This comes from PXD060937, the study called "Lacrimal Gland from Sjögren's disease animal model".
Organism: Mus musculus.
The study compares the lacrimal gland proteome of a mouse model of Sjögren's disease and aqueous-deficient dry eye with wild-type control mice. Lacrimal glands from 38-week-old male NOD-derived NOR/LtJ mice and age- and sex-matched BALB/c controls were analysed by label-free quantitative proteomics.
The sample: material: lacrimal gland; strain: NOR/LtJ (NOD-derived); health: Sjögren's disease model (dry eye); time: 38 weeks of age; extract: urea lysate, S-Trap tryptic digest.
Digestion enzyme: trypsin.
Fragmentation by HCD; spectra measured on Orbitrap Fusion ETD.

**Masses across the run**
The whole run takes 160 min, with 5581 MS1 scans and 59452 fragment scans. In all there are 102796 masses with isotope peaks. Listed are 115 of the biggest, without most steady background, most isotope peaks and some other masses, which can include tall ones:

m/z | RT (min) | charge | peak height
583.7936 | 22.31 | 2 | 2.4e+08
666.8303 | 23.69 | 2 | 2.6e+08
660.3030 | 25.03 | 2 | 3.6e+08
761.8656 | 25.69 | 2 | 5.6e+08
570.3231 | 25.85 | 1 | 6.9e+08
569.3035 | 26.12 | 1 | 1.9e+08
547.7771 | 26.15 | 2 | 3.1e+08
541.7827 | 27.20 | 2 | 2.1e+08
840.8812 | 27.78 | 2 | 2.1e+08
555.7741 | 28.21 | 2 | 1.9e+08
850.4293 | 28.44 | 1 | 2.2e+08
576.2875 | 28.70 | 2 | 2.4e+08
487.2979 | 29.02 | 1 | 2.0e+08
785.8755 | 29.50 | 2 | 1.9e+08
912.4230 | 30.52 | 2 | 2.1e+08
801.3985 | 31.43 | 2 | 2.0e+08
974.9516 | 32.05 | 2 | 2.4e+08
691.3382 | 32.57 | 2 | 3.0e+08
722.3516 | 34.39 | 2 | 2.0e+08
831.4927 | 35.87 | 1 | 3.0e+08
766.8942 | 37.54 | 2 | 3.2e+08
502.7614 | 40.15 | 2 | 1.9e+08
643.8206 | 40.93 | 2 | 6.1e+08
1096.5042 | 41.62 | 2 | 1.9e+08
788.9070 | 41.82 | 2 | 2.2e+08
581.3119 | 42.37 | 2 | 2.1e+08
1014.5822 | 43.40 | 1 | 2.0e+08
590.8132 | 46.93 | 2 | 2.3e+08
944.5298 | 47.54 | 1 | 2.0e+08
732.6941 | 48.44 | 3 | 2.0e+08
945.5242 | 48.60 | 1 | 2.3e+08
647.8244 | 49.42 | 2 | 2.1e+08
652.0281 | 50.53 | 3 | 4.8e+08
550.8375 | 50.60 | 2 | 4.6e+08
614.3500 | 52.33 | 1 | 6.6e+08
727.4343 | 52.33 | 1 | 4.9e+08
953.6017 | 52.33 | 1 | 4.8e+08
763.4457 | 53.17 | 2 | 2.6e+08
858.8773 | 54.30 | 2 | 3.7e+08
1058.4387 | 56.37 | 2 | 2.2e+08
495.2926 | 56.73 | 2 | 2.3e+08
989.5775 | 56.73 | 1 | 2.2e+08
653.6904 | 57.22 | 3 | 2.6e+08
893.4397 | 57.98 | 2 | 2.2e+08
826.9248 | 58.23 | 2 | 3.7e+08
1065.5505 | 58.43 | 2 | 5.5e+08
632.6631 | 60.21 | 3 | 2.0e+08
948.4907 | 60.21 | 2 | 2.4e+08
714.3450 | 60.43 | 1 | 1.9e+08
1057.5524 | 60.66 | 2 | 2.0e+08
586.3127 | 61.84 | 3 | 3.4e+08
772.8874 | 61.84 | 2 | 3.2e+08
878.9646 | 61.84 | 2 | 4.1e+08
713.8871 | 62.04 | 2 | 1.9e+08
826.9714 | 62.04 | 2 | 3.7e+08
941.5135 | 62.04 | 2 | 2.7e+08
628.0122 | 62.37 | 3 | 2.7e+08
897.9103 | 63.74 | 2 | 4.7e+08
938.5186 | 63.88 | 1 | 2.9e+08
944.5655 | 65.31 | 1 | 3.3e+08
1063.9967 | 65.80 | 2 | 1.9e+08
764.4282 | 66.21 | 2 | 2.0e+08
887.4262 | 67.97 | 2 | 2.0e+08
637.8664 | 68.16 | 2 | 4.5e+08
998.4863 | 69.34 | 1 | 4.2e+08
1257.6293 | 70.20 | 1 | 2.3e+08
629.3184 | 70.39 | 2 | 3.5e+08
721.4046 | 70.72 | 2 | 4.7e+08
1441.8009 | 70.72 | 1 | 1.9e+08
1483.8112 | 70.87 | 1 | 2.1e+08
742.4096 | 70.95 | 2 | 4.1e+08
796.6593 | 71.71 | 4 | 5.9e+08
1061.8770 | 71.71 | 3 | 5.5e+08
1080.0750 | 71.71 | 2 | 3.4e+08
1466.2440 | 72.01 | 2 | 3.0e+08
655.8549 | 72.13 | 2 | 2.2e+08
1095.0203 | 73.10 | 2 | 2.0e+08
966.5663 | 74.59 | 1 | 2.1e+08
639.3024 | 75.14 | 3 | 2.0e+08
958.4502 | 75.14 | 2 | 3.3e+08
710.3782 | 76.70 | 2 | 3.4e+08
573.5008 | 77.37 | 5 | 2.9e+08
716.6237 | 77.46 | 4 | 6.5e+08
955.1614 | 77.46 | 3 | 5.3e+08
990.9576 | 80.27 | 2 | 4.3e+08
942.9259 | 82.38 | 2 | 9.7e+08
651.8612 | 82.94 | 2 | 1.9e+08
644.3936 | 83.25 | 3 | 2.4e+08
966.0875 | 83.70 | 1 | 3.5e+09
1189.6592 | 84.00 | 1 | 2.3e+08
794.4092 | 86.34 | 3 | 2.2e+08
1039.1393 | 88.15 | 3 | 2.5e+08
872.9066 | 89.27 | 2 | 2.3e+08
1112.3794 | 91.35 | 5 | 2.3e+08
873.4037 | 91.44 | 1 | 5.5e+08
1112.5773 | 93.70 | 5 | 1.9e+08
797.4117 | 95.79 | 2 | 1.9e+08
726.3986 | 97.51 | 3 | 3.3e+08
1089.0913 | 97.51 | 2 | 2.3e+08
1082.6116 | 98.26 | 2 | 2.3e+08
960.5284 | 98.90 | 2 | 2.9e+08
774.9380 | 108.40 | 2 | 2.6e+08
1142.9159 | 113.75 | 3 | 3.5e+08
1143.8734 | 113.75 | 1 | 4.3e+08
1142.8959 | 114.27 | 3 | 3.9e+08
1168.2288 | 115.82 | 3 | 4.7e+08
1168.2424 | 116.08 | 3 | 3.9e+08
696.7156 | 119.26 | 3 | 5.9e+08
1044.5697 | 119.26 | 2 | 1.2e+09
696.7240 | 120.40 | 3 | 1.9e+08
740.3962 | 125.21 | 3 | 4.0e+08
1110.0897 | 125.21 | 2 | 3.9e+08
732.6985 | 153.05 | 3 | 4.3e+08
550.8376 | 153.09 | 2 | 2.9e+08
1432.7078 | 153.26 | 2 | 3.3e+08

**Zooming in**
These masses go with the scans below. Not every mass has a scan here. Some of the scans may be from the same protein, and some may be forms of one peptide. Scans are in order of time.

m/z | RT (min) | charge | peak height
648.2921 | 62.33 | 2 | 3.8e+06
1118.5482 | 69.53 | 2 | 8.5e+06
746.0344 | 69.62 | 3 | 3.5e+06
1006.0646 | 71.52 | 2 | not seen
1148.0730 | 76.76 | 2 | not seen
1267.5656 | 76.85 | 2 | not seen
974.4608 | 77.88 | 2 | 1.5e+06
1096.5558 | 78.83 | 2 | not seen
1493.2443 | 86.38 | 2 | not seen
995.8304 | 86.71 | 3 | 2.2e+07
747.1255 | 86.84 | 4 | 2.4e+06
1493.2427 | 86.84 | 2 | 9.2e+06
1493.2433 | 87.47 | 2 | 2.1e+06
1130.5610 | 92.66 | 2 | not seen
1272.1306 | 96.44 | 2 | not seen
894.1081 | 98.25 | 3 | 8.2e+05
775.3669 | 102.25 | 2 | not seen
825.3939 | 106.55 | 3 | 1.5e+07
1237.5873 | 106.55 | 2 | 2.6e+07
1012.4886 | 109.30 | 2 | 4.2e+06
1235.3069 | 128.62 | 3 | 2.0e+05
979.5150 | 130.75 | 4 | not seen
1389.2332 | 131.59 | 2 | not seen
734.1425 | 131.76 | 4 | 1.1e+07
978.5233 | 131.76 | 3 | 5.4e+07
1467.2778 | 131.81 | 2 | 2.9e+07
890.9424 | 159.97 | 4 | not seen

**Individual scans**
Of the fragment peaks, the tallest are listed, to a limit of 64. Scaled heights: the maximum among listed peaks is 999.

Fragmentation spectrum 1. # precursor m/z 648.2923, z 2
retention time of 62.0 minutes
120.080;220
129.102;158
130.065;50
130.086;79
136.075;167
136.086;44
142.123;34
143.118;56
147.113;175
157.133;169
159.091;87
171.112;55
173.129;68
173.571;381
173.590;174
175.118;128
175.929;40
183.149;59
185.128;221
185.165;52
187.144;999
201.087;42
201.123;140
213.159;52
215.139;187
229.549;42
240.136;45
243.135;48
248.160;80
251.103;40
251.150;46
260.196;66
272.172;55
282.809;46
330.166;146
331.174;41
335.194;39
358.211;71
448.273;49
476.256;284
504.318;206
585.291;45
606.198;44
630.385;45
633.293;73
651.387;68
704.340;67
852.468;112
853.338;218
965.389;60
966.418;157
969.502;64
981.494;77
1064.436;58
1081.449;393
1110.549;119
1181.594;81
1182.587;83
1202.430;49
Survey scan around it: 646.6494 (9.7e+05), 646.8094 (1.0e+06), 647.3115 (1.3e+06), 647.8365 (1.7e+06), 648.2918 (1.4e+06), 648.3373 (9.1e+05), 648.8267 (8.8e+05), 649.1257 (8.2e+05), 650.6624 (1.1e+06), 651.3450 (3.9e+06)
Likeliest peptide: TIDLC[Methylthio]NNPMTK (confidence 99%)
Source protein: UDP-glucose:glycoprotein glucosyltransferase 1 (Uggt1, Q6P5E4)
Peaks accounted for: a2 at 187.14, y9 at 1081.45, y4 at 476.26, y7 at 853.34, b2 at 215.14, y1 at 147.11, y1-H2O at 129.10, y8 at 966.42, b3 at 330.17, y2 at 248.16, y1-NH3 at 130.09, y6 at 704.34

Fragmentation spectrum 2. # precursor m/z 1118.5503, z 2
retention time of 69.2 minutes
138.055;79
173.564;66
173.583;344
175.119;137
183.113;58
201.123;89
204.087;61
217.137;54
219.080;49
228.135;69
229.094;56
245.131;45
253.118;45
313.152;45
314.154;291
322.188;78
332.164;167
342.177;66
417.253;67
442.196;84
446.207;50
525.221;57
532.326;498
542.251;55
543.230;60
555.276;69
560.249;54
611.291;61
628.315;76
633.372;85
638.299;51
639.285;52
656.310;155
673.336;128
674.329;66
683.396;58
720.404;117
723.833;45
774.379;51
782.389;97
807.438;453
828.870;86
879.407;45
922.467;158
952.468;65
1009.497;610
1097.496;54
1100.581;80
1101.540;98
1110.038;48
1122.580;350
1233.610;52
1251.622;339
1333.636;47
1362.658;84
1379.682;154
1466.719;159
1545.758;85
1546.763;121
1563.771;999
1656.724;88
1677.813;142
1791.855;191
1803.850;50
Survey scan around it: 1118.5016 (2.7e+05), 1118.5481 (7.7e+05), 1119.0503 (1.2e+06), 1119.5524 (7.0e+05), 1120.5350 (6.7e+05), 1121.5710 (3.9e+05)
Likeliest peptide: ISMINNPSQEISDSSTPIFR (confidence 99%)
Source protein: UDP-glucose:glycoprotein glucosyltransferase 1 (Uggt1, Q6P5E4)
Peaks accounted for: y14 at 1563.77, y9 at 1009.50, y4 at 532.33, y7 at 807.44, y10 at 1122.58, y11 at 1251.62, b3-H2O at 314.15, y16 at 1791.86, b3 at 332.16, y13 at 1466.72, y8 at 922.47, b6-NH3 at 656.31, y12 at 1379.68, y15 at 1677.81, y1 at 175.12, b6 at 673.34, y14-H2O isotope at 1546.76, y6 at 720.40, y14^2+ at 782.39, b2 at 201.12, y14-H2O at 1545.76, y5 at 633.37, internal PSQE at 442.20, y12-NH3 at 1362.66, y2 at 322.19, internal PSQEI at 555.28, internal IN at 228.14, internal INN at 342.18, b2-H2O at 183.11, internal NN at 229.09, internal MI-CO at 217.14, b10-NH3 at 1097.50, y11-H2O at 1233.61, internal SMIN at 446.21, internal SM at 219.08, precursor-NH3^2+ at 1110.04, internal MI at 245.13, internal PSQ at 313.15

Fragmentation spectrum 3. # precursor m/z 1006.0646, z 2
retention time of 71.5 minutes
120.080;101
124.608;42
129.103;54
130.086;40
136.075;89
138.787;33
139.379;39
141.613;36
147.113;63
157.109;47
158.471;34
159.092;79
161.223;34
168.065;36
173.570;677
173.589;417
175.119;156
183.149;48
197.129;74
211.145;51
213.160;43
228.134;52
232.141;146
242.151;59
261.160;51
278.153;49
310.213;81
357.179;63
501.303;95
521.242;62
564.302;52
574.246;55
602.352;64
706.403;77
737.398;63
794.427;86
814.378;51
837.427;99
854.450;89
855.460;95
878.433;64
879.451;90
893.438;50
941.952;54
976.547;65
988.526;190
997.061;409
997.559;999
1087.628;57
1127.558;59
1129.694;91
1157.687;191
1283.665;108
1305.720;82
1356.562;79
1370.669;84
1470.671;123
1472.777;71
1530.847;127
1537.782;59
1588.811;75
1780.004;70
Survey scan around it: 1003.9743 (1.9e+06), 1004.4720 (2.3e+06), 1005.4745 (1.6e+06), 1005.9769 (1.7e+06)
Likeliest peptide: RPNLPQPGILAPPWLEGR (confidence 90%)
Source protein: a variant or close relative of Antigen peptide transporter 2 (Tap2, P36371)
Peaks accounted for: precursor-NH3^2+ at 997.56, precursor-H2O^2+ at 997.06, b11 at 1157.69, y1 at 175.12, y2 at 232.14, y14 at 1530.85, y7-NH3 at 837.43, y7 isotope at 855.46, y7 at 854.45, y12 at 1305.72, immonium W at 159.09, b6 at 706.40, b16 at 1780.00, y1-H2O at 157.11

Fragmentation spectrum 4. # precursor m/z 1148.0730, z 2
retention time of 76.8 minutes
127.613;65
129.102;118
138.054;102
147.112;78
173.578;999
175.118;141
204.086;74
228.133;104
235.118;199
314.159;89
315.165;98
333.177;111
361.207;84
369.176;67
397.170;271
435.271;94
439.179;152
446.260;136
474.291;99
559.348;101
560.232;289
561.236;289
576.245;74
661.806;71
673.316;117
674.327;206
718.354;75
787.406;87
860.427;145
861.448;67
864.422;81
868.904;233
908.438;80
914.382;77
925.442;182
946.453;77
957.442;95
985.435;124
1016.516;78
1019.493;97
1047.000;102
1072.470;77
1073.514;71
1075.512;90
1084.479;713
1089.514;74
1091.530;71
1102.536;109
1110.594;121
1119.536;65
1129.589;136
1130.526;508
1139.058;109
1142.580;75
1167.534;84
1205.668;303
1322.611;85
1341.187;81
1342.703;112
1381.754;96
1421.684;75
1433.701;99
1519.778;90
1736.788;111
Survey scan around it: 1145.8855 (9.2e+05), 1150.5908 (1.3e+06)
Likeliest peptide: LNEQYEHASIHLWDLLEGK (confidence 99%)
Source protein: Caprin-1 (Caprin1, Q60865)
Peaks accounted for: y10-H2O at 1205.67, b14^2+ at 868.90, b15^2+ at 925.44, y4 at 446.26, b8 at 985.44, y9 at 1110.59, y1-H2O at 129.10, b14 at 1736.79, y3 at 333.18, precursor-H2O^2+ at 1139.06, b2 at 228.13, y5 at 559.35, y3-H2O at 315.17, y12 at 1381.75, a8 at 957.44, b11 at 1322.61, b10-H2O at 1167.53, y1 at 147.11, b9 at 1072.47, b12^2+ at 718.35, y18^2+ at 1091.53, b11^2+ at 661.81

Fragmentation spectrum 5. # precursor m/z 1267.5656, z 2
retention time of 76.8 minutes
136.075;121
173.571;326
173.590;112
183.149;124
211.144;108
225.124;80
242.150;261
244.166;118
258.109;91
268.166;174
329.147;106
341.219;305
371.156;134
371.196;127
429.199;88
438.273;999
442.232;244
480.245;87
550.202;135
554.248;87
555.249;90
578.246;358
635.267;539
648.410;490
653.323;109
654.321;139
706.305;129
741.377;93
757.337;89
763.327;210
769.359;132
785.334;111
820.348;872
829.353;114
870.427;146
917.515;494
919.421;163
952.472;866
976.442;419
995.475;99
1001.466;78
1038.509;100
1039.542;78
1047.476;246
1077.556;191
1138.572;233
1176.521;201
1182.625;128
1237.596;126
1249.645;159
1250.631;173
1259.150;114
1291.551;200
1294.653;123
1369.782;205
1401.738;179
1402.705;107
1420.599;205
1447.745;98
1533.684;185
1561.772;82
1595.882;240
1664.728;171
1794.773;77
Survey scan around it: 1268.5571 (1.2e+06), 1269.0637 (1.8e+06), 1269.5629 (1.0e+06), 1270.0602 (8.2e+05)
Likeliest peptide: LQEALDAEMLEDEAGVGGAGPGGAC[Methylthio]K (confidence 99%)
Source protein: Heterogeneous nuclear ribonucleoprotein U-like protein 2 (Hnrnpul2, Q00PI9)
Peaks accounted for: y10 at 820.35, y7 at 635.27, y12 at 976.44, y6 at 578.25, b2 at 242.15, y13 at 1047.48, b4 at 442.23, y9 at 763.33, y16 at 1420.60, y14 at 1176.52, y15 at 1291.55, y17 at 1533.68, y18 at 1664.73, y11 at 919.42, b8 at 870.43, y8 at 706.31, b3 at 371.20, b6-NH3 at 653.32, internal QEA at 329.15, b7 at 741.38, internal EAG at 258.11, internal EALD at 429.20, b2-NH3 at 225.12, b9 at 1001.47
Likely interfering peptide: GIPLPTGDTSPEPELLPGDPLPPPK (2+), giving y2 at 244.17, b3 at 268.17, y3 at 341.22, y4 at 438.27, y6 at 648.41, y9 at 917.52, y13 at 1369.78, y15 at 1595.88

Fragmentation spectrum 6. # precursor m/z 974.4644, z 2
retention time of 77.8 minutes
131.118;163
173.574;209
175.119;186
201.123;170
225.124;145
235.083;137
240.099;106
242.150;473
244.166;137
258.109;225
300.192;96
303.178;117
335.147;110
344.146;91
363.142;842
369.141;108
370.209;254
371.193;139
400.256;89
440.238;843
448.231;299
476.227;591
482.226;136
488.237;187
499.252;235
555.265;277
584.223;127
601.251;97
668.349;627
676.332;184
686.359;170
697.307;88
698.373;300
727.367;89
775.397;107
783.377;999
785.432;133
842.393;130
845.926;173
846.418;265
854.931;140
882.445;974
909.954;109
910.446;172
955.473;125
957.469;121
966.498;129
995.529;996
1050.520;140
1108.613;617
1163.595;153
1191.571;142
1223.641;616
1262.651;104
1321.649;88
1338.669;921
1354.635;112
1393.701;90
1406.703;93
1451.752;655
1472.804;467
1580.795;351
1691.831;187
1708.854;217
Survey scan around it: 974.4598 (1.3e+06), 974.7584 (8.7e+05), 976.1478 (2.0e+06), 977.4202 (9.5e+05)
Likeliest peptide: SLVYMYGDMLSNVGAAEK (confidence 90%)
Source protein: a variant or close relative of Antigen peptide transporter 2 (Tap2, P36371)
Peaks accounted for: b2 at 201.12, y12 at 1191.57, y13 at 1354.64, y8 at 775.40, b3 at 300.19

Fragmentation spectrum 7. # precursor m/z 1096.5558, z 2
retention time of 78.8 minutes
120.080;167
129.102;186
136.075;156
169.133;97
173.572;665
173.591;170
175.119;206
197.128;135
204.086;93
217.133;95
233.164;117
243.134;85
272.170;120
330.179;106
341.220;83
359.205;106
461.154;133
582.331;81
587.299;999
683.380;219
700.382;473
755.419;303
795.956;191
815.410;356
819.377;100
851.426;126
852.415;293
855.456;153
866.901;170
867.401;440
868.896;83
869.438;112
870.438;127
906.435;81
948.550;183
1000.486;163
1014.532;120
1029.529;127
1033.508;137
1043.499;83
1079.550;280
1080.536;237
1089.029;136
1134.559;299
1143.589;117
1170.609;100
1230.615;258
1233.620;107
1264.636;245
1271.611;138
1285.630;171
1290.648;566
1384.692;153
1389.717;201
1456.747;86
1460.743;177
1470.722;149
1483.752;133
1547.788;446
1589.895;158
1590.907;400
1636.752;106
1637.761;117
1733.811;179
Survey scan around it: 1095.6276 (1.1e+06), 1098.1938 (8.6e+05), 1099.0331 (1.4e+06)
Likeliest peptide: MRIGDEILEINGETTKNMK (confidence 90%)
Source protein: Membrane-associated guanylate kinase, WW and PDZ domain-containing protein 1 (Magi1, Q6RHR9)
Peaks accounted for: b7 at 815.41, y11 at 1264.64, y1-H2O at 129.10, b13 at 1470.72, y7 at 851.43, b10 at 1170.61

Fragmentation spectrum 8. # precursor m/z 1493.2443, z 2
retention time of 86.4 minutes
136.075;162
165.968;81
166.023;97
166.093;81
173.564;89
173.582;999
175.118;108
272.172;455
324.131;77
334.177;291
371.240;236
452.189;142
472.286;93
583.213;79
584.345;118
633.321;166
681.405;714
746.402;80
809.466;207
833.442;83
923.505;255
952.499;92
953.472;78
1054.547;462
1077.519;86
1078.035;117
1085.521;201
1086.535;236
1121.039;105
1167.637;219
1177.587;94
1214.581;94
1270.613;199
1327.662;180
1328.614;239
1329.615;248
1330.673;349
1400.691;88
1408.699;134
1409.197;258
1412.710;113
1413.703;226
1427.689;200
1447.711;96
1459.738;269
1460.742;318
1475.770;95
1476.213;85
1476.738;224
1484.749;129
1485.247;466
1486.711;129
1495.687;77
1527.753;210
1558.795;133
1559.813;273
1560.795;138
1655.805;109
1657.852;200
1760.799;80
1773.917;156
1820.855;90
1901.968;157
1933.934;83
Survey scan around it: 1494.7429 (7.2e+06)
Likeliest peptide: AVYLGELSHDQDVVEYIMNQPNVVPR (confidence 99%)
Source protein: UDP-glucose:glycoprotein glucosyltransferase 1 (Uggt1, Q6P5E4)
Peaks accounted for: y6 at 681.41, y9 at 1054.55, y2 at 272.17, y11 at 1330.67, y12 isotope at 1460.74, b3 at 334.18, y12 at 1459.74, y8 at 923.51, b12 isotope at 1329.62, b12 at 1328.61, y3 at 371.24, y10 at 1167.64, y7 at 809.47, b10 at 1085.52, b13 at 1427.69, y14 at 1657.85, b6 at 633.32, immonium Y at 136.08, y13 at 1558.80, precursor-NH3^2+ at 1484.75, y5 at 584.35, b15 at 1655.81, y1 at 175.12, b9-H2O at 952.50, b8 at 833.44, b7 at 746.40

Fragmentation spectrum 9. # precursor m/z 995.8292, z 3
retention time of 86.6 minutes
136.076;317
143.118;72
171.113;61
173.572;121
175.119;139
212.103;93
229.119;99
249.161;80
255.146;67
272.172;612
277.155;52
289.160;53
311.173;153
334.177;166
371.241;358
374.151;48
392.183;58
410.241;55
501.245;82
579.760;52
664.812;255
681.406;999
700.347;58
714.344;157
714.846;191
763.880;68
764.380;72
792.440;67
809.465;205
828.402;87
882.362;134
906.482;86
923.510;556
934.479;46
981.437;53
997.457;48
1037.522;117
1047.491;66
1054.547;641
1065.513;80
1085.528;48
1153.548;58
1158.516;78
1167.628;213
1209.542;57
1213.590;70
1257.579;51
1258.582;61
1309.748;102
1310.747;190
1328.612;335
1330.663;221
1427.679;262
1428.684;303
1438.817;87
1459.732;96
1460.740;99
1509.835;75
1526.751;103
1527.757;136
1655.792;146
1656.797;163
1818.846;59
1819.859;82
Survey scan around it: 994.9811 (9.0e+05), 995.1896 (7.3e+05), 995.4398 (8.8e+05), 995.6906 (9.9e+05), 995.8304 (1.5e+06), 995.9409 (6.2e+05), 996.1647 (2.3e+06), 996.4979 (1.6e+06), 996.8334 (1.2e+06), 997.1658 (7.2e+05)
Same neutral mass as scan 8, at another charge and at about the same time. Recurring here: that scan's y2, y3, y6, y7, y8, y9, y10 and y12.
Likeliest peptide: AVYLGELSHDQDVVEYIMNQPNVVPR (confidence 99%)
Source protein: UDP-glucose:glycoprotein glucosyltransferase 1 (Uggt1, Q6P5E4)
Peaks accounted for: y6 at 681.41, y9 at 1054.55, y2 at 272.17, y8 at 923.51, y3 at 371.24, b12 at 1328.61, immonium Y at 136.08, b13 isotope at 1428.68, b13 at 1427.68, b12^2+ at 664.81, y10 at 1167.63, y7 at 809.47, b13^2+ isotope at 714.85, b3 at 334.18, b15 isotope at 1656.80, b13^2+ at 714.34, internal PNV at 311.17, b15 at 1655.79, y1 at 175.12, b14 isotope at 1527.76, y9-NH3 at 1037.52, b14 at 1526.75, y12 isotope at 1460.74, internal VE at 229.12, y12 at 1459.73, internal PN at 212.10, b15^2+ at 828.40, y8-NH3 at 906.48, b16 isotope at 1819.86, internal YL-CO at 249.16, b14^2+ isotope at 764.38, a2 at 143.12, b11 at 1213.59, b14^2+ at 763.88, y7-NH3 at 792.44, y2-NH3 at 255.15, b2 at 171.11, b16 at 1818.85, internal VEY at 392.18, internal PNVV at 410.24, internal YL at 277.16, internal MNQ at 374.15, b10 at 1085.53

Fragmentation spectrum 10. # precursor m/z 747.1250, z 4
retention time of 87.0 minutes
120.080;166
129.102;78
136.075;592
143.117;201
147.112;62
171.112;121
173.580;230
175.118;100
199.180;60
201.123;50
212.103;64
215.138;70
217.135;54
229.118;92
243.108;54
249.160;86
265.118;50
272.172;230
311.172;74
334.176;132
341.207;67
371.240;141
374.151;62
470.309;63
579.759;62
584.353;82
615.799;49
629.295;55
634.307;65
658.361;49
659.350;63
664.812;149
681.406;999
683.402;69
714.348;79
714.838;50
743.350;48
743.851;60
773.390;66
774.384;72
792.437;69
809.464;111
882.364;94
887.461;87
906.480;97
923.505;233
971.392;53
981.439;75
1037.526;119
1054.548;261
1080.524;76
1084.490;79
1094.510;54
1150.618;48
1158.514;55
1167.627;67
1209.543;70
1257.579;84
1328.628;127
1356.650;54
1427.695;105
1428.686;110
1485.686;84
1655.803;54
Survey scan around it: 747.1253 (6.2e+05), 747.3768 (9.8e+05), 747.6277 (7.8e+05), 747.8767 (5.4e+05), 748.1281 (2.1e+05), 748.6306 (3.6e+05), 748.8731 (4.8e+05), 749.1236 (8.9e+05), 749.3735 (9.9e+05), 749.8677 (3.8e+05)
The same neutral mass as scan 8, at another charge. The peaks in common include scan 8's y2, y3, y5, y6, y7, y8, y9 and y10.
Likeliest peptide: AVYLGELSHDQDVVEYIMNQPNVVPR (confidence 99%)
Source protein: UDP-glucose:glycoprotein glucosyltransferase 1 (Uggt1, Q6P5E4)
Peaks accounted for: y6 at 681.41, immonium Y at 136.08, y9 at 1054.55, y8 at 923.51, y2 at 272.17, a2 at 143.12, b12^2+ at 664.81, y3 at 371.24, b3 at 334.18, b12 at 1328.63, b2 at 171.11, y9-NH3 at 1037.53, y7 at 809.46, b13 isotope at 1428.69, b13 at 1427.70, y1 at 175.12, y8-NH3 at 906.48, internal VE at 229.12, y5 at 584.35, b13^2+ at 714.35, internal PNV at 311.17, y7-NH3 at 792.44, y6^2+ at 341.21, y10 at 1167.63, internal PN at 212.10, y4 at 470.31, internal MNQ at 374.15, b15 at 1655.80, internal NQ at 243.11, internal LS at 201.12, y10-NH3 at 1150.62

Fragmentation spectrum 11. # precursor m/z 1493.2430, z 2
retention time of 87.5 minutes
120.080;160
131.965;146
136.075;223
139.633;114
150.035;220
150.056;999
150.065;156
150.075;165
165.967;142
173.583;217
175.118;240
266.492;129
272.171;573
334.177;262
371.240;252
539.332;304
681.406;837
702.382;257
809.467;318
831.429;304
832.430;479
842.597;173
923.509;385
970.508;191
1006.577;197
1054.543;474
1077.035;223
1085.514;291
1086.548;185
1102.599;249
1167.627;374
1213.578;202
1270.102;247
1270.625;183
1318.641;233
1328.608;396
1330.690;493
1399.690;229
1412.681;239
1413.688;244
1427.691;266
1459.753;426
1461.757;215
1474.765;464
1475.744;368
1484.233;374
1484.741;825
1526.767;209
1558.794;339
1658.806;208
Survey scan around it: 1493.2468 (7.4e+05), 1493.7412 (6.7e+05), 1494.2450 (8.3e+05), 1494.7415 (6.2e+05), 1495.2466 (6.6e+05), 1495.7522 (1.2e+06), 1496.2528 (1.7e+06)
Same neutral mass as scan 10, in a different charge state and at about the same time. Recurring here: scan 10's y1, y2, y3, y6, y7, y8, y9 and y10.
Likeliest peptide: AVYLGELSHDQDVVEYIMNQPNVVPR (confidence 99%)
Source protein: UDP-glucose:glycoprotein glucosyltransferase 1 (Uggt1, Q6P5E4)
Peaks accounted for: y6 at 681.41, precursor-NH3^2+ at 1484.74, y2 at 272.17, y11 at 1330.69, y9 at 1054.54, y12 at 1459.75, b12 at 1328.61, y8 at 923.51, y10 at 1167.63, precursor-H2O^2+ at 1484.23, y13 at 1558.79, y7 at 809.47, b10 at 1085.51, b13 at 1427.69, b3 at 334.18, y3 at 371.24, y22^2+ at 1270.10, y1 at 175.12, y24-NH3^2+ at 1399.69, y18^2+ at 1077.04, immonium Y at 136.08, b14 at 1526.77, b11 at 1213.58, b9 at 970.51

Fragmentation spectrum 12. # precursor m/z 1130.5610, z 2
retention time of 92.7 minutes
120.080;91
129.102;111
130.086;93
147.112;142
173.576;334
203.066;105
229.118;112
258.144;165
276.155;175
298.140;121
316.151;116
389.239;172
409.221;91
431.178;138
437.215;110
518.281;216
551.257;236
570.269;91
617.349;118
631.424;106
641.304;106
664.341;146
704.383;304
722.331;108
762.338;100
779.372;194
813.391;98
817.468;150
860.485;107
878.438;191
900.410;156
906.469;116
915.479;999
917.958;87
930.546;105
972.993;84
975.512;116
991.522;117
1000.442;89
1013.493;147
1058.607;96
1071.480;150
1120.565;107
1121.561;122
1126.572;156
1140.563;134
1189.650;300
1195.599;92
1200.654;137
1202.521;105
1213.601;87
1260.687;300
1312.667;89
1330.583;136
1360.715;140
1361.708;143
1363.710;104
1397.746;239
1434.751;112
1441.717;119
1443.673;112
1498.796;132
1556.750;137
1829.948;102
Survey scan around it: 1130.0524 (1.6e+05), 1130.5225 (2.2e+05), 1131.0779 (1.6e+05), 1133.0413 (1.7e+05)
Likeliest peptide: DSLDPSFTHAMQLLSVEIEK (confidence 99%)
Source protein: KH domain-containing, RNA-binding, signal transduction-associated protein 1 (Khdrbs1, Q60749)
Peaks accounted for: y16^2+ at 915.48, y6 at 704.38, y11 at 1260.69, y10 at 1189.65, y12 at 1397.75, y4 at 518.28, y2 at 276.16, y3 at 389.24, y2-H2O at 258.14, b10 at 1071.48, y7 at 817.47, y1 at 147.11, b4 at 431.18, b14 at 1556.75, b12 at 1330.58, y13 at 1498.80, precursor-H2O^2+ at 1121.56, b3-H2O at 298.14, y5 at 617.35, y16-H2O^2+ at 906.47, b3 at 316.15, internal LD at 229.12, b13 at 1443.67, y1-H2O at 129.10, b13^2+ at 722.33, internal PSFTHA at 641.30, y8 at 930.55, b11 at 1202.52, b2 at 203.07, y16 at 1829.95, b7 at 762.34, b15-H2O^2+ at 813.39, y9 at 1058.61, y1-NH3 at 130.09, immonium F at 120.08, internal PSFTH at 570.27, b9 at 1000.44, y17^2+ at 972.99

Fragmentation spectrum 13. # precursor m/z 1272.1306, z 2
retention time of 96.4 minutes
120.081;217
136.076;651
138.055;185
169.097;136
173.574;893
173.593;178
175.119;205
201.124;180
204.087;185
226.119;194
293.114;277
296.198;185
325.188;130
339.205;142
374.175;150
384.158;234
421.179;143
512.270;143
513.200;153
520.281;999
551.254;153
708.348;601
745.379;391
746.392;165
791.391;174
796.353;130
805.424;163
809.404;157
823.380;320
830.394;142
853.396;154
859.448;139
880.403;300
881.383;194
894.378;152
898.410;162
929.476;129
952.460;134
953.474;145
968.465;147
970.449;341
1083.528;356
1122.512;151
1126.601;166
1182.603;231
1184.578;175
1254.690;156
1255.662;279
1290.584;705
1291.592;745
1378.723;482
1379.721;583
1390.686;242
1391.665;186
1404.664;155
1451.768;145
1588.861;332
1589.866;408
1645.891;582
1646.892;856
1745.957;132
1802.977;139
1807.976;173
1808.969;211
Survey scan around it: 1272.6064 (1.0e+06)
Likeliest peptide: GYYEQTGVGPLPVVLFN[Deamidated]GMPFEK (confidence 99%)
Source protein: UDP-glucose:glycoprotein glucosyltransferase 1 (Uggt1, Q6P5E4)
Peaks accounted for: y4 at 520.28, y15 isotope at 1646.89, immonium Y at 136.08, y6 at 708.35, y12 isotope at 1379.72, y15 at 1645.89, y12 at 1378.72, y14 isotope at 1589.87, y9 at 1083.53, y8 at 970.45, y14 at 1588.86, y7 at 823.38, b8-H2O at 880.40, b3 at 384.16, y10 at 1182.60, immonium F at 120.08, b8-NH3 at 881.38, internal PVV at 296.20, y13^2+ at 746.39, b8 at 898.41, b4 at 513.20, internal PFE at 374.18, internal YEQ at 421.18

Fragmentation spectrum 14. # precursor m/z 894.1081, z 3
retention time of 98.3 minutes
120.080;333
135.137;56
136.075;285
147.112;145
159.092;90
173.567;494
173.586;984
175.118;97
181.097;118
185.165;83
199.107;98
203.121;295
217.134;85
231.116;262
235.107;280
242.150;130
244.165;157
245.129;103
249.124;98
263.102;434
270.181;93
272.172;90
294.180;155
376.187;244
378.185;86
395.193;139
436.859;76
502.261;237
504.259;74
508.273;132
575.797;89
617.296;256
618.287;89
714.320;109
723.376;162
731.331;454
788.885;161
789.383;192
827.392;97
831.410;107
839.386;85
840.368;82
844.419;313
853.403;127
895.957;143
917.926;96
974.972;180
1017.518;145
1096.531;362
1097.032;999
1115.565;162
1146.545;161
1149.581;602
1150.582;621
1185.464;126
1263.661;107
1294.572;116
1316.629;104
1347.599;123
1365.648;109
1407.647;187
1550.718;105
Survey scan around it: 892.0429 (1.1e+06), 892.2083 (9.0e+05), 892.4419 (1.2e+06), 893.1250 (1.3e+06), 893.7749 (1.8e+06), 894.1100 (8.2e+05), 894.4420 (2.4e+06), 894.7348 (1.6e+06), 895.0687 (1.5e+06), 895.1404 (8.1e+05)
Likeliest peptide: DFLLPFLEEPMDTEADLQ[Deamidated]FRPR (confidence 80%); or none of these (confidence 20%)
Source protein: 26S proteasome non-ATPase regulatory subunit 3 (Psmd3, P14685), if the peptide is right
Peaks accounted for: y12-H2O^2+ at 731.33, b2 at 263.10, y18^2+ at 1096.53, immonium F at 120.08, a2 at 235.11, b3 at 376.19, y8^2+ at 502.26, y13^2+ isotope at 789.38, y9-NH3 at 1115.57, y13^2+ at 788.89, y14^2+ at 853.40, y1 at 175.12, y15^2+ at 917.93, y2 at 272.17

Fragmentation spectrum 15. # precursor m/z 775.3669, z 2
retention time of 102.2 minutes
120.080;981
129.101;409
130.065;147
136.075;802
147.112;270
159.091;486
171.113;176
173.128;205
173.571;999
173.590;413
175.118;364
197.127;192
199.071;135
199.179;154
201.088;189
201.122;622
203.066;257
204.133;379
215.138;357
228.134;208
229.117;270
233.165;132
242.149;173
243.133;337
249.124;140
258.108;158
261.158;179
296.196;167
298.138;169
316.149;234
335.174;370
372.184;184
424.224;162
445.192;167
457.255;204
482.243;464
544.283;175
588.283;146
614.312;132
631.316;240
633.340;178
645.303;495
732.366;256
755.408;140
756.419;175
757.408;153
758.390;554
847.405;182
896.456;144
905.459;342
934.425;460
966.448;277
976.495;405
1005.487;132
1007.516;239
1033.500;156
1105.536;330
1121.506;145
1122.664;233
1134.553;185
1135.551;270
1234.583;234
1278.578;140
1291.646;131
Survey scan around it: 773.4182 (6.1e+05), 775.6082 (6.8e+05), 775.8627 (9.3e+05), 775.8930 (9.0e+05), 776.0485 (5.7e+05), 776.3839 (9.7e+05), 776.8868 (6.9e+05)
Likeliest peptide: SDLEEAFLYFMGK (confidence 99%)
Source protein: ADP-dependent glucokinase (Adpgk, Q8VDL4)
Peaks accounted for: immonium F at 120.08, immonium Y at 136.08, y6 at 758.39, y5 at 645.30, y4 at 482.24, y1-H2O at 129.10, y8 at 976.50, y2 at 204.13, y3 at 335.17, y7 at 905.46, y9 at 1105.54, y1 at 147.11, b2 at 203.07, y10 at 1234.58, b3 at 316.15, b3-H2O at 298.14, b4 at 445.19, internal FLY at 424.22

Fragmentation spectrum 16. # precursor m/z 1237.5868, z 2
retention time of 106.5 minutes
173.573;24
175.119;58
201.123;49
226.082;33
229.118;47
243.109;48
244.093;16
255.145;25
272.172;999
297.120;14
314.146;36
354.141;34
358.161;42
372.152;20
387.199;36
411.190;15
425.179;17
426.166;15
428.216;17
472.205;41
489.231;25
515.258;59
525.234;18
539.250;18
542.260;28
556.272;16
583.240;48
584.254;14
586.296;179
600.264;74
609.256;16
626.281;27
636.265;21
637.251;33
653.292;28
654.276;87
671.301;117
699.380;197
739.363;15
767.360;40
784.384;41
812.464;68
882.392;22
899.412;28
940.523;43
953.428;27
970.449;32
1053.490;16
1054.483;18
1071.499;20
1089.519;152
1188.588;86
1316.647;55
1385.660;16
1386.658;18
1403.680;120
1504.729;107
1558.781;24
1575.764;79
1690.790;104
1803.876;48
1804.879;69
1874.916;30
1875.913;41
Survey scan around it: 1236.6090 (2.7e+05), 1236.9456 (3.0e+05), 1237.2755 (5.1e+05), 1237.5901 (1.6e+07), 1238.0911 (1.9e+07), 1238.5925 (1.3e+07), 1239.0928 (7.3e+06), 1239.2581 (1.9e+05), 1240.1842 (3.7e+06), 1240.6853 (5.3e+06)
Likeliest peptide: DLENQALDATSQVC[Methylthio]QILAQDPR (confidence 99%)
Source protein: Uncharacterized protein (A0ABJ3HPG1)
Peaks accounted for: y2 at 272.17, y6 at 699.38, y5 at 586.30, y9 at 1089.52, y12 at 1403.68, b6 at 671.30, y13 at 1504.73, y15 at 1690.79, b6-NH3 at 654.28, y10 at 1188.59, y14 at 1575.76, b5 at 600.26, y16 isotope at 1804.88, y7 at 812.46, y4 at 515.26, y1 at 175.12, y11 at 1316.65, a2 at 201.12, b5-NH3 at 583.24, y16 at 1803.88, internal NQ at 243.11, b2 at 229.12, y8 at 940.52, b3 at 358.16, y17 isotope at 1875.91, b4 at 472.21, b7 at 784.38, b7-NH3 at 767.36, y3 at 387.20, internal NQA at 314.15, internal ENQ-H2O at 354.14, internal EN-H2O at 226.08, b9 at 970.45, y17 at 1874.92, b8 at 899.41, b6-H2O at 653.29, b9-NH3 at 953.43, y2-NH3 at 255.15, b8-NH3 at 882.39, internal ENQ at 372.15, b10 at 1071.50, y12-NH3 at 1386.66, internal QALD at 428.22, b10-H2O at 1053.49, internal EN at 244.09, b13 at 1385.66

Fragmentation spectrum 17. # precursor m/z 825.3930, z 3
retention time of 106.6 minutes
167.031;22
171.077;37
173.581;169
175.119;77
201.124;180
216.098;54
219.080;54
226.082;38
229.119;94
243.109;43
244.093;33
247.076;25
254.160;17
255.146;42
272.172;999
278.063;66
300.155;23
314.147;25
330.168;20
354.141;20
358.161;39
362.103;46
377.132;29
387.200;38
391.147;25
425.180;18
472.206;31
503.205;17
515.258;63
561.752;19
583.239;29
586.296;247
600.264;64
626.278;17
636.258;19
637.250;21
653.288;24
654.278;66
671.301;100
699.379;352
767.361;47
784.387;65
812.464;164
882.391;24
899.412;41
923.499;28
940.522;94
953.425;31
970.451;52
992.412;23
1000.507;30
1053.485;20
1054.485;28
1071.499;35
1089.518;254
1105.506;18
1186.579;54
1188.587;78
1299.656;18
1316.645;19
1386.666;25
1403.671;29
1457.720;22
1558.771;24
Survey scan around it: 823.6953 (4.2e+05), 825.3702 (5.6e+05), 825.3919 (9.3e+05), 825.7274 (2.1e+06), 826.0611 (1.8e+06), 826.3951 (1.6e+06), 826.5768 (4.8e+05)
Same neutral mass as scan 16, in a different charge state and at about the same time. Recurring here: scan 16's y5, y6, y7, y8, y9, y10, y11 and y12.
Likeliest peptide: DLENQALDATSQVC[Methylthio]QILAQDPR (confidence 99%)
Source protein: Uncharacterized protein (A0ABJ3HPG1)
Peaks accounted for: y2 at 272.17, y6 at 699.38, y9 at 1089.52, y5 at 586.30, a2 at 201.12, y7 at 812.46, b6 at 671.30, b2 at 229.12, y8 at 940.52, y10 at 1188.59, y1 at 175.12, internal C[Methylthio]Q at 278.06, b6-NH3 at 654.28, b7 at 784.39, b5 at 600.26, y4 at 515.26, internal SQ at 216.10, b9 at 970.45, b7-NH3 at 767.36, internal NQ at 243.11, y2-NH3 at 255.15, b8 at 899.41, b3 at 358.16, internal EN-H2O at 226.08, y3 at 387.20, b10 at 1071.50, internal EN at 244.09, b4 at 472.21, b9-NH3 at 953.43, internal QVC[Methylthio] at 377.13, b5-NH3 at 583.24, y12 at 1403.67, y8-NH3 at 923.50, internal NQA at 314.15, internal C[Methylthio]QI at 391.15, b8-NH3 at 882.39, b6-H2O at 653.29, internal ALD at 300.16, b10-H2O at 1053.49, a3 at 330.17, y11 at 1316.65, y2-H2O at 254.16

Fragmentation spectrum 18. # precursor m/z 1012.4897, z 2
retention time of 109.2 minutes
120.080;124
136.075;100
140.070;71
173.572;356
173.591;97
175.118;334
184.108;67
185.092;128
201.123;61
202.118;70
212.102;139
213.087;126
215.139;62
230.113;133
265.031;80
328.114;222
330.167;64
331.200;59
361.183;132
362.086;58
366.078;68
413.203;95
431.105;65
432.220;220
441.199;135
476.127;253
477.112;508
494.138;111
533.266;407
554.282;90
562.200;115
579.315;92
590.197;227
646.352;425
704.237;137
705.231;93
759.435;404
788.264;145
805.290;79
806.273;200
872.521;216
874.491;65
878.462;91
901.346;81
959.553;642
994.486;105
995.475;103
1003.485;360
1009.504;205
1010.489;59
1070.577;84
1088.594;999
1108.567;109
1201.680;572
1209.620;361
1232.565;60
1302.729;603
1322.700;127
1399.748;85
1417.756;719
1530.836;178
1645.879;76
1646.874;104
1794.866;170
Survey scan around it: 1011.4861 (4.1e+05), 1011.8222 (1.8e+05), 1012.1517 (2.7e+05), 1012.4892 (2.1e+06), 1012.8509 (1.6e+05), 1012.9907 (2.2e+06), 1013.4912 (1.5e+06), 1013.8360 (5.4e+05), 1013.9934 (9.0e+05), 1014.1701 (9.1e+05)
Likeliest peptide: QTC[Methylthio]DLDTLESLLLTAADR (confidence 99%)
Source protein: UDP-glucose:glycoprotein glucosyltransferase 1 (Uggt1, Q6P5E4)
Peaks accounted for: y10 at 1088.59, y13 at 1417.76, y9 at 959.55, y12 at 1302.73, y11 at 1201.68, b4-NH3 at 477.11, y6 at 646.35, y5 at 533.27, y7 at 759.44, precursor-H2O^2+ at 1003.49, y1 at 175.12, b4-H2O at 476.13, b5-NH3 at 590.20, y4 at 432.22, y8 at 872.52, b7-NH3 at 806.27, y14 at 1530.84, y16 at 1794.87, b2-H2O at 212.10, b6-H2O at 704.24, b2 at 230.11, y3 at 361.18, b2-NH3 at 213.09, b4 at 494.14, y15 isotope at 1646.87, y13-H2O at 1399.75, y10-H2O at 1070.58, internal C[Methylthio]D at 265.03, b7-H2O at 805.29, y15 at 1645.88, a2 at 202.12, internal TC[Methylthio]D at 366.08, internal LDT at 330.17, internal TL at 215.14, internal SL at 201.12, b3-NH3 at 362.09

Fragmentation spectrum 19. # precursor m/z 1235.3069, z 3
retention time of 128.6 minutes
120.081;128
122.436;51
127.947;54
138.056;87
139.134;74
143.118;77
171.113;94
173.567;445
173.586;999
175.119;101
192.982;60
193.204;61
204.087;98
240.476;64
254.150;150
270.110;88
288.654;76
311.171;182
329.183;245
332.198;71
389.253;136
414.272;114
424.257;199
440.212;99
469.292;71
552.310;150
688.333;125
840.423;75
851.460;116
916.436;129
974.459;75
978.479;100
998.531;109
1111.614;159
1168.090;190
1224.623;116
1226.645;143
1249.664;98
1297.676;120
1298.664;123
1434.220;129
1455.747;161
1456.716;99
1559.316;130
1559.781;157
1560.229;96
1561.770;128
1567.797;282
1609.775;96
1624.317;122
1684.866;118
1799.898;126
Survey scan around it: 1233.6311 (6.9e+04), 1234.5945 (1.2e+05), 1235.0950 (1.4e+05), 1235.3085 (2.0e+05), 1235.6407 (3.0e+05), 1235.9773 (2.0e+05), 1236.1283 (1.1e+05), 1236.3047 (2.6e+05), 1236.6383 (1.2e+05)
Likeliest peptide: GTIGLQPGDSALFIN[Deamidated]GLHIDLDTQDIFSLFDTLR (confidence 50%); or GTIGLQPGDSALFINGLHIDLDTQ[Deamidated]DIFSLFDTLR (confidence 20%); or GTIGLQPGDSALFINGLHIDLDTQDIFSLFDTLR selected as M+1 (confidence 15%); or none of these (confidence 15%)
Source protein: UDP-glucose:glycoprotein glucosyltransferase 1 (Uggt1, Q6P5E4)
Peaks accounted for (top candidate): y28^2+ at 1567.80, b4 at 329.18, b5-H2O at 424.26, b4-H2O at 311.17, y12 at 1455.75, y9 at 1111.61, b6-H2O at 552.31, b3-H2O at 254.15, y10 at 1226.65, y3 at 389.25, immonium F at 120.08, y22^2+ at 1297.68, y7 at 851.46, y8 at 998.53, y1 at 175.12, internal PGD at 270.11, internal ALF at 332.20

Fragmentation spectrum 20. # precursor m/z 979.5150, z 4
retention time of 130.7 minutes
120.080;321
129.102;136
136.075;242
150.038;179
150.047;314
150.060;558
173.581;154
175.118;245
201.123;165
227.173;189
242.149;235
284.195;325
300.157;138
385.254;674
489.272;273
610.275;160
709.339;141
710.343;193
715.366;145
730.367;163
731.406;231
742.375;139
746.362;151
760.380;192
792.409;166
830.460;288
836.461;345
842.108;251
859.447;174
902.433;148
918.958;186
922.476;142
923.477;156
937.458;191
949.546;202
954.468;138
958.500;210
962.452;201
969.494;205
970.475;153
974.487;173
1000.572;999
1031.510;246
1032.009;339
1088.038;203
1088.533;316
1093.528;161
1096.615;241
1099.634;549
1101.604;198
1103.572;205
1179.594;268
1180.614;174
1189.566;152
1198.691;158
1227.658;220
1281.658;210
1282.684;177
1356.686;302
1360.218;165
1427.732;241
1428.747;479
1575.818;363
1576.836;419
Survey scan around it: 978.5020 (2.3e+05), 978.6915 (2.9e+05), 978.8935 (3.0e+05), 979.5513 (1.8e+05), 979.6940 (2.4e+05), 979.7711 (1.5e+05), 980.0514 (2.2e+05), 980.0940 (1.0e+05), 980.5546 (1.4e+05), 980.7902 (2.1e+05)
Likeliest peptide: NLHNMVFIIDPVHETTAELISIAEMFLSNHIPLR (confidence 90%)
Source protein: UDP-glucose:glycoprotein glucosyltransferase 1 (Uggt1, Q6P5E4)
Peaks accounted for: y3 at 385.25, y7 at 836.46, b18^2+ isotope at 1032.01, immonium F at 120.08, b19^2+ isotope at 1088.53, y11 at 1356.69, b10-H2O at 1179.59, b18^2+ at 1031.51, y1 at 175.12, y9 at 1096.62, y12 at 1427.73, y10 at 1227.66, b8 at 969.49, b19^2+ at 1088.04, y8 at 949.55, b21^3+ at 792.41, b5 at 610.28, b16-H2O^2+ at 922.48, b6 at 709.34

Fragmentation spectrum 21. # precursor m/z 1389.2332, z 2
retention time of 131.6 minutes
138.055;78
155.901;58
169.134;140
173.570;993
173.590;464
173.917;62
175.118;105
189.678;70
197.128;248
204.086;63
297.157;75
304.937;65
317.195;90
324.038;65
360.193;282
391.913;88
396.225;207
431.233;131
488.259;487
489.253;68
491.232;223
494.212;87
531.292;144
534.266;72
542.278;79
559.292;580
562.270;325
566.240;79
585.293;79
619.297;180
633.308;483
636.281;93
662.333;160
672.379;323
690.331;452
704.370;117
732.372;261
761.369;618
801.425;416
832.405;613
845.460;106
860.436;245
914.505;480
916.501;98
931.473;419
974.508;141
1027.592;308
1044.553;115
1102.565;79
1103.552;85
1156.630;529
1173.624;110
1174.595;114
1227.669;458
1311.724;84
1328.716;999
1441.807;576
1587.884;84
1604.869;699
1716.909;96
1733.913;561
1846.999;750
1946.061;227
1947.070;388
Likeliest peptide: AGAPVYMAAVLEYLTAEILELAGNAAR (confidence 99%)
Source protein: Histone H2A type 2-A (Hist2h2aa1, Q6GSS7) (or a close relative)
Peaks accounted for: y13 at 1328.72, y17 at 1847.00, y15 at 1604.87, b8 at 761.37, b9 at 832.41, b6 at 559.29, y14 at 1441.81, y16 at 1733.91, y11 at 1156.63, y5 at 488.26, internal PVYMAA at 633.31, y9 at 914.51, y12 at 1227.67, b7 at 690.33, b10 at 931.47, y8 at 801.43, y18 isotope at 1947.07, internal PVYMA at 562.27, y7 at 672.38, y10 at 1027.59, internal PVY at 360.19, internal PV at 197.13, y18 at 1946.06, internal PVYM at 491.23, b5 at 396.23, a7 at 662.33, a6 at 531.29, internal PV-CO at 169.13, y4 at 431.23, b11 at 1044.55, y1 at 175.12, y3 at 317.20, b4 at 297.16

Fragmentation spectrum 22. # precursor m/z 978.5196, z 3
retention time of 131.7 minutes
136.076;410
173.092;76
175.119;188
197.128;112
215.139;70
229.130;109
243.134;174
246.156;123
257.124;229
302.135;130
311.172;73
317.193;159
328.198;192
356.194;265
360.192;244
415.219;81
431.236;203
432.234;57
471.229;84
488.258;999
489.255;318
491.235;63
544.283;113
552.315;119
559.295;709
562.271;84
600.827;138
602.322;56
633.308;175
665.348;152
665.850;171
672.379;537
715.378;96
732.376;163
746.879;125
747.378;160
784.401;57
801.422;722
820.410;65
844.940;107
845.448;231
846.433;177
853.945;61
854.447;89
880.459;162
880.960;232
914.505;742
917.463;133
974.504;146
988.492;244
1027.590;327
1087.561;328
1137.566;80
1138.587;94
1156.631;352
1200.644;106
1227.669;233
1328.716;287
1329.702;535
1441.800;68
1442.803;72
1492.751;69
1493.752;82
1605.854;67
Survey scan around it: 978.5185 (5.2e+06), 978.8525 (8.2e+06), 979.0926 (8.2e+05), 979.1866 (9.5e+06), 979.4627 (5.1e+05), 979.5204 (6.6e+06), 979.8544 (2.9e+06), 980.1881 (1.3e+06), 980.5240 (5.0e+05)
Compared with scan 21, the neutral mass is about 156.09 Da heavier. The peaks in common include scan 21's y7, y8, y9, y10, y11, y12, y13 and y14. Shifted by that mass: scan 21's b5 to 552.32 (b7 here), b6 to 715.38 (b8 here), b8 to 917.46 (b10 here), b9 to 988.49 (b11 here), b10 to 1087.56 (b12 here).
Likeliest peptide: VGAGAPVYMAAVLEYLTAEILELAGNAAR (confidence 99%)
Source protein: Histone H2A type 2-A (Hist2h2aa1, Q6GSS7) (or a close relative)
Peaks accounted for: y5 at 488.26, y9 at 914.51, y8 at 801.42, y6 at 559.30, y7 at 672.38, immonium Y at 136.08, y11 at 1156.63, b12 at 1087.56, y10 at 1027.59, y13 at 1328.72, b5 at 356.19, internal PVY at 360.19, b11 at 988.49, y12 at 1227.67, internal NAA at 257.12, y4 at 431.24, a5 at 328.20, y1 at 175.12, internal PVYMAA at 633.31, internal LE at 243.13, y3 at 317.19, b10 at 917.46, internal TAE at 302.14, y2 at 246.16, b7 at 552.32, internal PV at 197.13, y2-NH3 at 229.13, b13 at 1200.64, b8 at 715.38, internal PVYMA at 562.27, y5-NH3 at 471.23, b15 isotope at 1493.75, internal LTAE at 415.22, internal TA at 173.09, y14 isotope at 1442.80, internal LT at 215.14, b15 at 1492.75, y14 at 1441.80, internal PVYM at 491.24, y8-NH3 at 784.40

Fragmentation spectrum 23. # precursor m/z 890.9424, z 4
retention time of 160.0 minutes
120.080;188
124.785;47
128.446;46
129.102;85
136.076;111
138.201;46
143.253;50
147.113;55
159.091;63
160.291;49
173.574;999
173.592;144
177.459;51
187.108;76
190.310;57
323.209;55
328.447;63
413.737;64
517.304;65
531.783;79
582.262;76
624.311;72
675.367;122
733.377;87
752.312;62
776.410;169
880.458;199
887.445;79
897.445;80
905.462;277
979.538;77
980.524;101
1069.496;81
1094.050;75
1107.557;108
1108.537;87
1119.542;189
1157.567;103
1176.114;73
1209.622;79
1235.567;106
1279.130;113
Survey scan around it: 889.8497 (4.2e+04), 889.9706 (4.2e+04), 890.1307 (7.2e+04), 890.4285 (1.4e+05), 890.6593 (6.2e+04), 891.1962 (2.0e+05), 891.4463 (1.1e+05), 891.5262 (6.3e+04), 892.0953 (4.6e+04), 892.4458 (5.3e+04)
Likeliest peptide: unidentified

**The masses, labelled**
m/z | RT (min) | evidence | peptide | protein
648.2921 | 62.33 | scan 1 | TIDLC[Methylthio]NNPMTK | Uggt1
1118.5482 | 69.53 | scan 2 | ISMINNPSQEISDSSTPIFR | Uggt1
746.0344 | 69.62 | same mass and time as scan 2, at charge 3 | ISMINNPSQEISDSSTPIFR | Uggt1
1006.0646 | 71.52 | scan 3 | RPNLPQPGILAPPWLEGR | a variant or close relative of Tap2
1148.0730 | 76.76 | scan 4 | LNEQYEHASIHLWDLLEGK | Caprin1
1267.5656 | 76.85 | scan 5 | LQEALDAEMLEDEAGVGGAGPGGAC[Methylthio]K | Hnrnpul2
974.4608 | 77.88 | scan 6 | SLVYMYGDMLSNVGAAEK | a variant or close relative of Tap2
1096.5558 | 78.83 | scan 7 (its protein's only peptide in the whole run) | MRIGDEILEINGETTKNMK | Magi1 (rests on one peptide)
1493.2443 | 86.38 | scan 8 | AVYLGELSHDQDVVEYIMNQPNVVPR | Uggt1
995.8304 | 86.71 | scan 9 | AVYLGELSHDQDVVEYIMNQPNVVPR | Uggt1
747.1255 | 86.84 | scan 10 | AVYLGELSHDQDVVEYIMNQPNVVPR | Uggt1
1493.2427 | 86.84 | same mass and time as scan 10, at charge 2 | AVYLGELSHDQDVVEYIMNQPNVVPR | Uggt1
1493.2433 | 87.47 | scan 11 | AVYLGELSHDQDVVEYIMNQPNVVPR | Uggt1
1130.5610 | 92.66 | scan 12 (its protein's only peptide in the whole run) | DSLDPSFTHAMQLLSVEIEK | Khdrbs1 (rests on one peptide)
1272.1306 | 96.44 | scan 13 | GYYEQTGVGPLPVVLFN[Deamidated]GMPFEK | Uggt1
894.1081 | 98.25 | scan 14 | DFLLPFLEEPMDTEADLQ[Deamidated]FRPR (uncertain) | Psmd3, if the peptide is right
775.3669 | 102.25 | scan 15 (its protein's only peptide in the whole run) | SDLEEAFLYFMGK | Adpgk (rests on one peptide)
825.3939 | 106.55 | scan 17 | DLENQALDATSQVC[Methylthio]QILAQDPR | Uncharacterized protein (A0ABJ3HPG1)
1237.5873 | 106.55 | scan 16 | DLENQALDATSQVC[Methylthio]QILAQDPR | Uncharacterized protein (A0ABJ3HPG1)
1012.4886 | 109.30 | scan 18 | QTC[Methylthio]DLDTLESLLLTAADR | Uggt1
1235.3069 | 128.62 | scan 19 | GTIGLQPGDSALFIN[Deamidated]GLHIDLDTQDIFSLFDTLR (modification uncertain) | Uggt1
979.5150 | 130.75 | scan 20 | NLHNMVFIIDPVHETTAELISIAEMFLSNHIPLR | Uggt1
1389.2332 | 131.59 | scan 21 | AGAPVYMAAVLEYLTAEILELAGNAAR | Hist2h2aa1 (or a close relative)
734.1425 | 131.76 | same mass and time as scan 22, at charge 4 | VGAGAPVYMAAVLEYLTAEILELAGNAAR | Hist2h2aa1 (or a close relative)
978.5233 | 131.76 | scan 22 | VGAGAPVYMAAVLEYLTAEILELAGNAAR | Hist2h2aa1 (or a close relative)
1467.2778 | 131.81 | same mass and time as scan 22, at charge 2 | VGAGAPVYMAAVLEYLTAEILELAGNAAR | Hist2h2aa1 (or a close relative)
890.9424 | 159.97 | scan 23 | unknown | -

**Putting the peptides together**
- Scans 1, 2, 8, 9, 10, 11, 13, 18, 19 and 20: 7 peptides of UDP-glucose:glycoprotein glucosyltransferase 1 (Uggt1, Q6P5E4). These scans cover residues 157-174, 382-415, 495-528, 621-643, 669-694, 793-812 and 1489-1499 of its 1551 residues.
- Scans 3 and 6: 2 peptides of Antigen peptide transporter 2 (Tap2, P36371) or of its close relatives.
- Scans 21 and 22: 2 peptides of Histone H2A type 2-A (Hist2h2aa1, Q6GSS7). These scans cover residues 44-72 of its 130 residues. Each could also come from a close relative.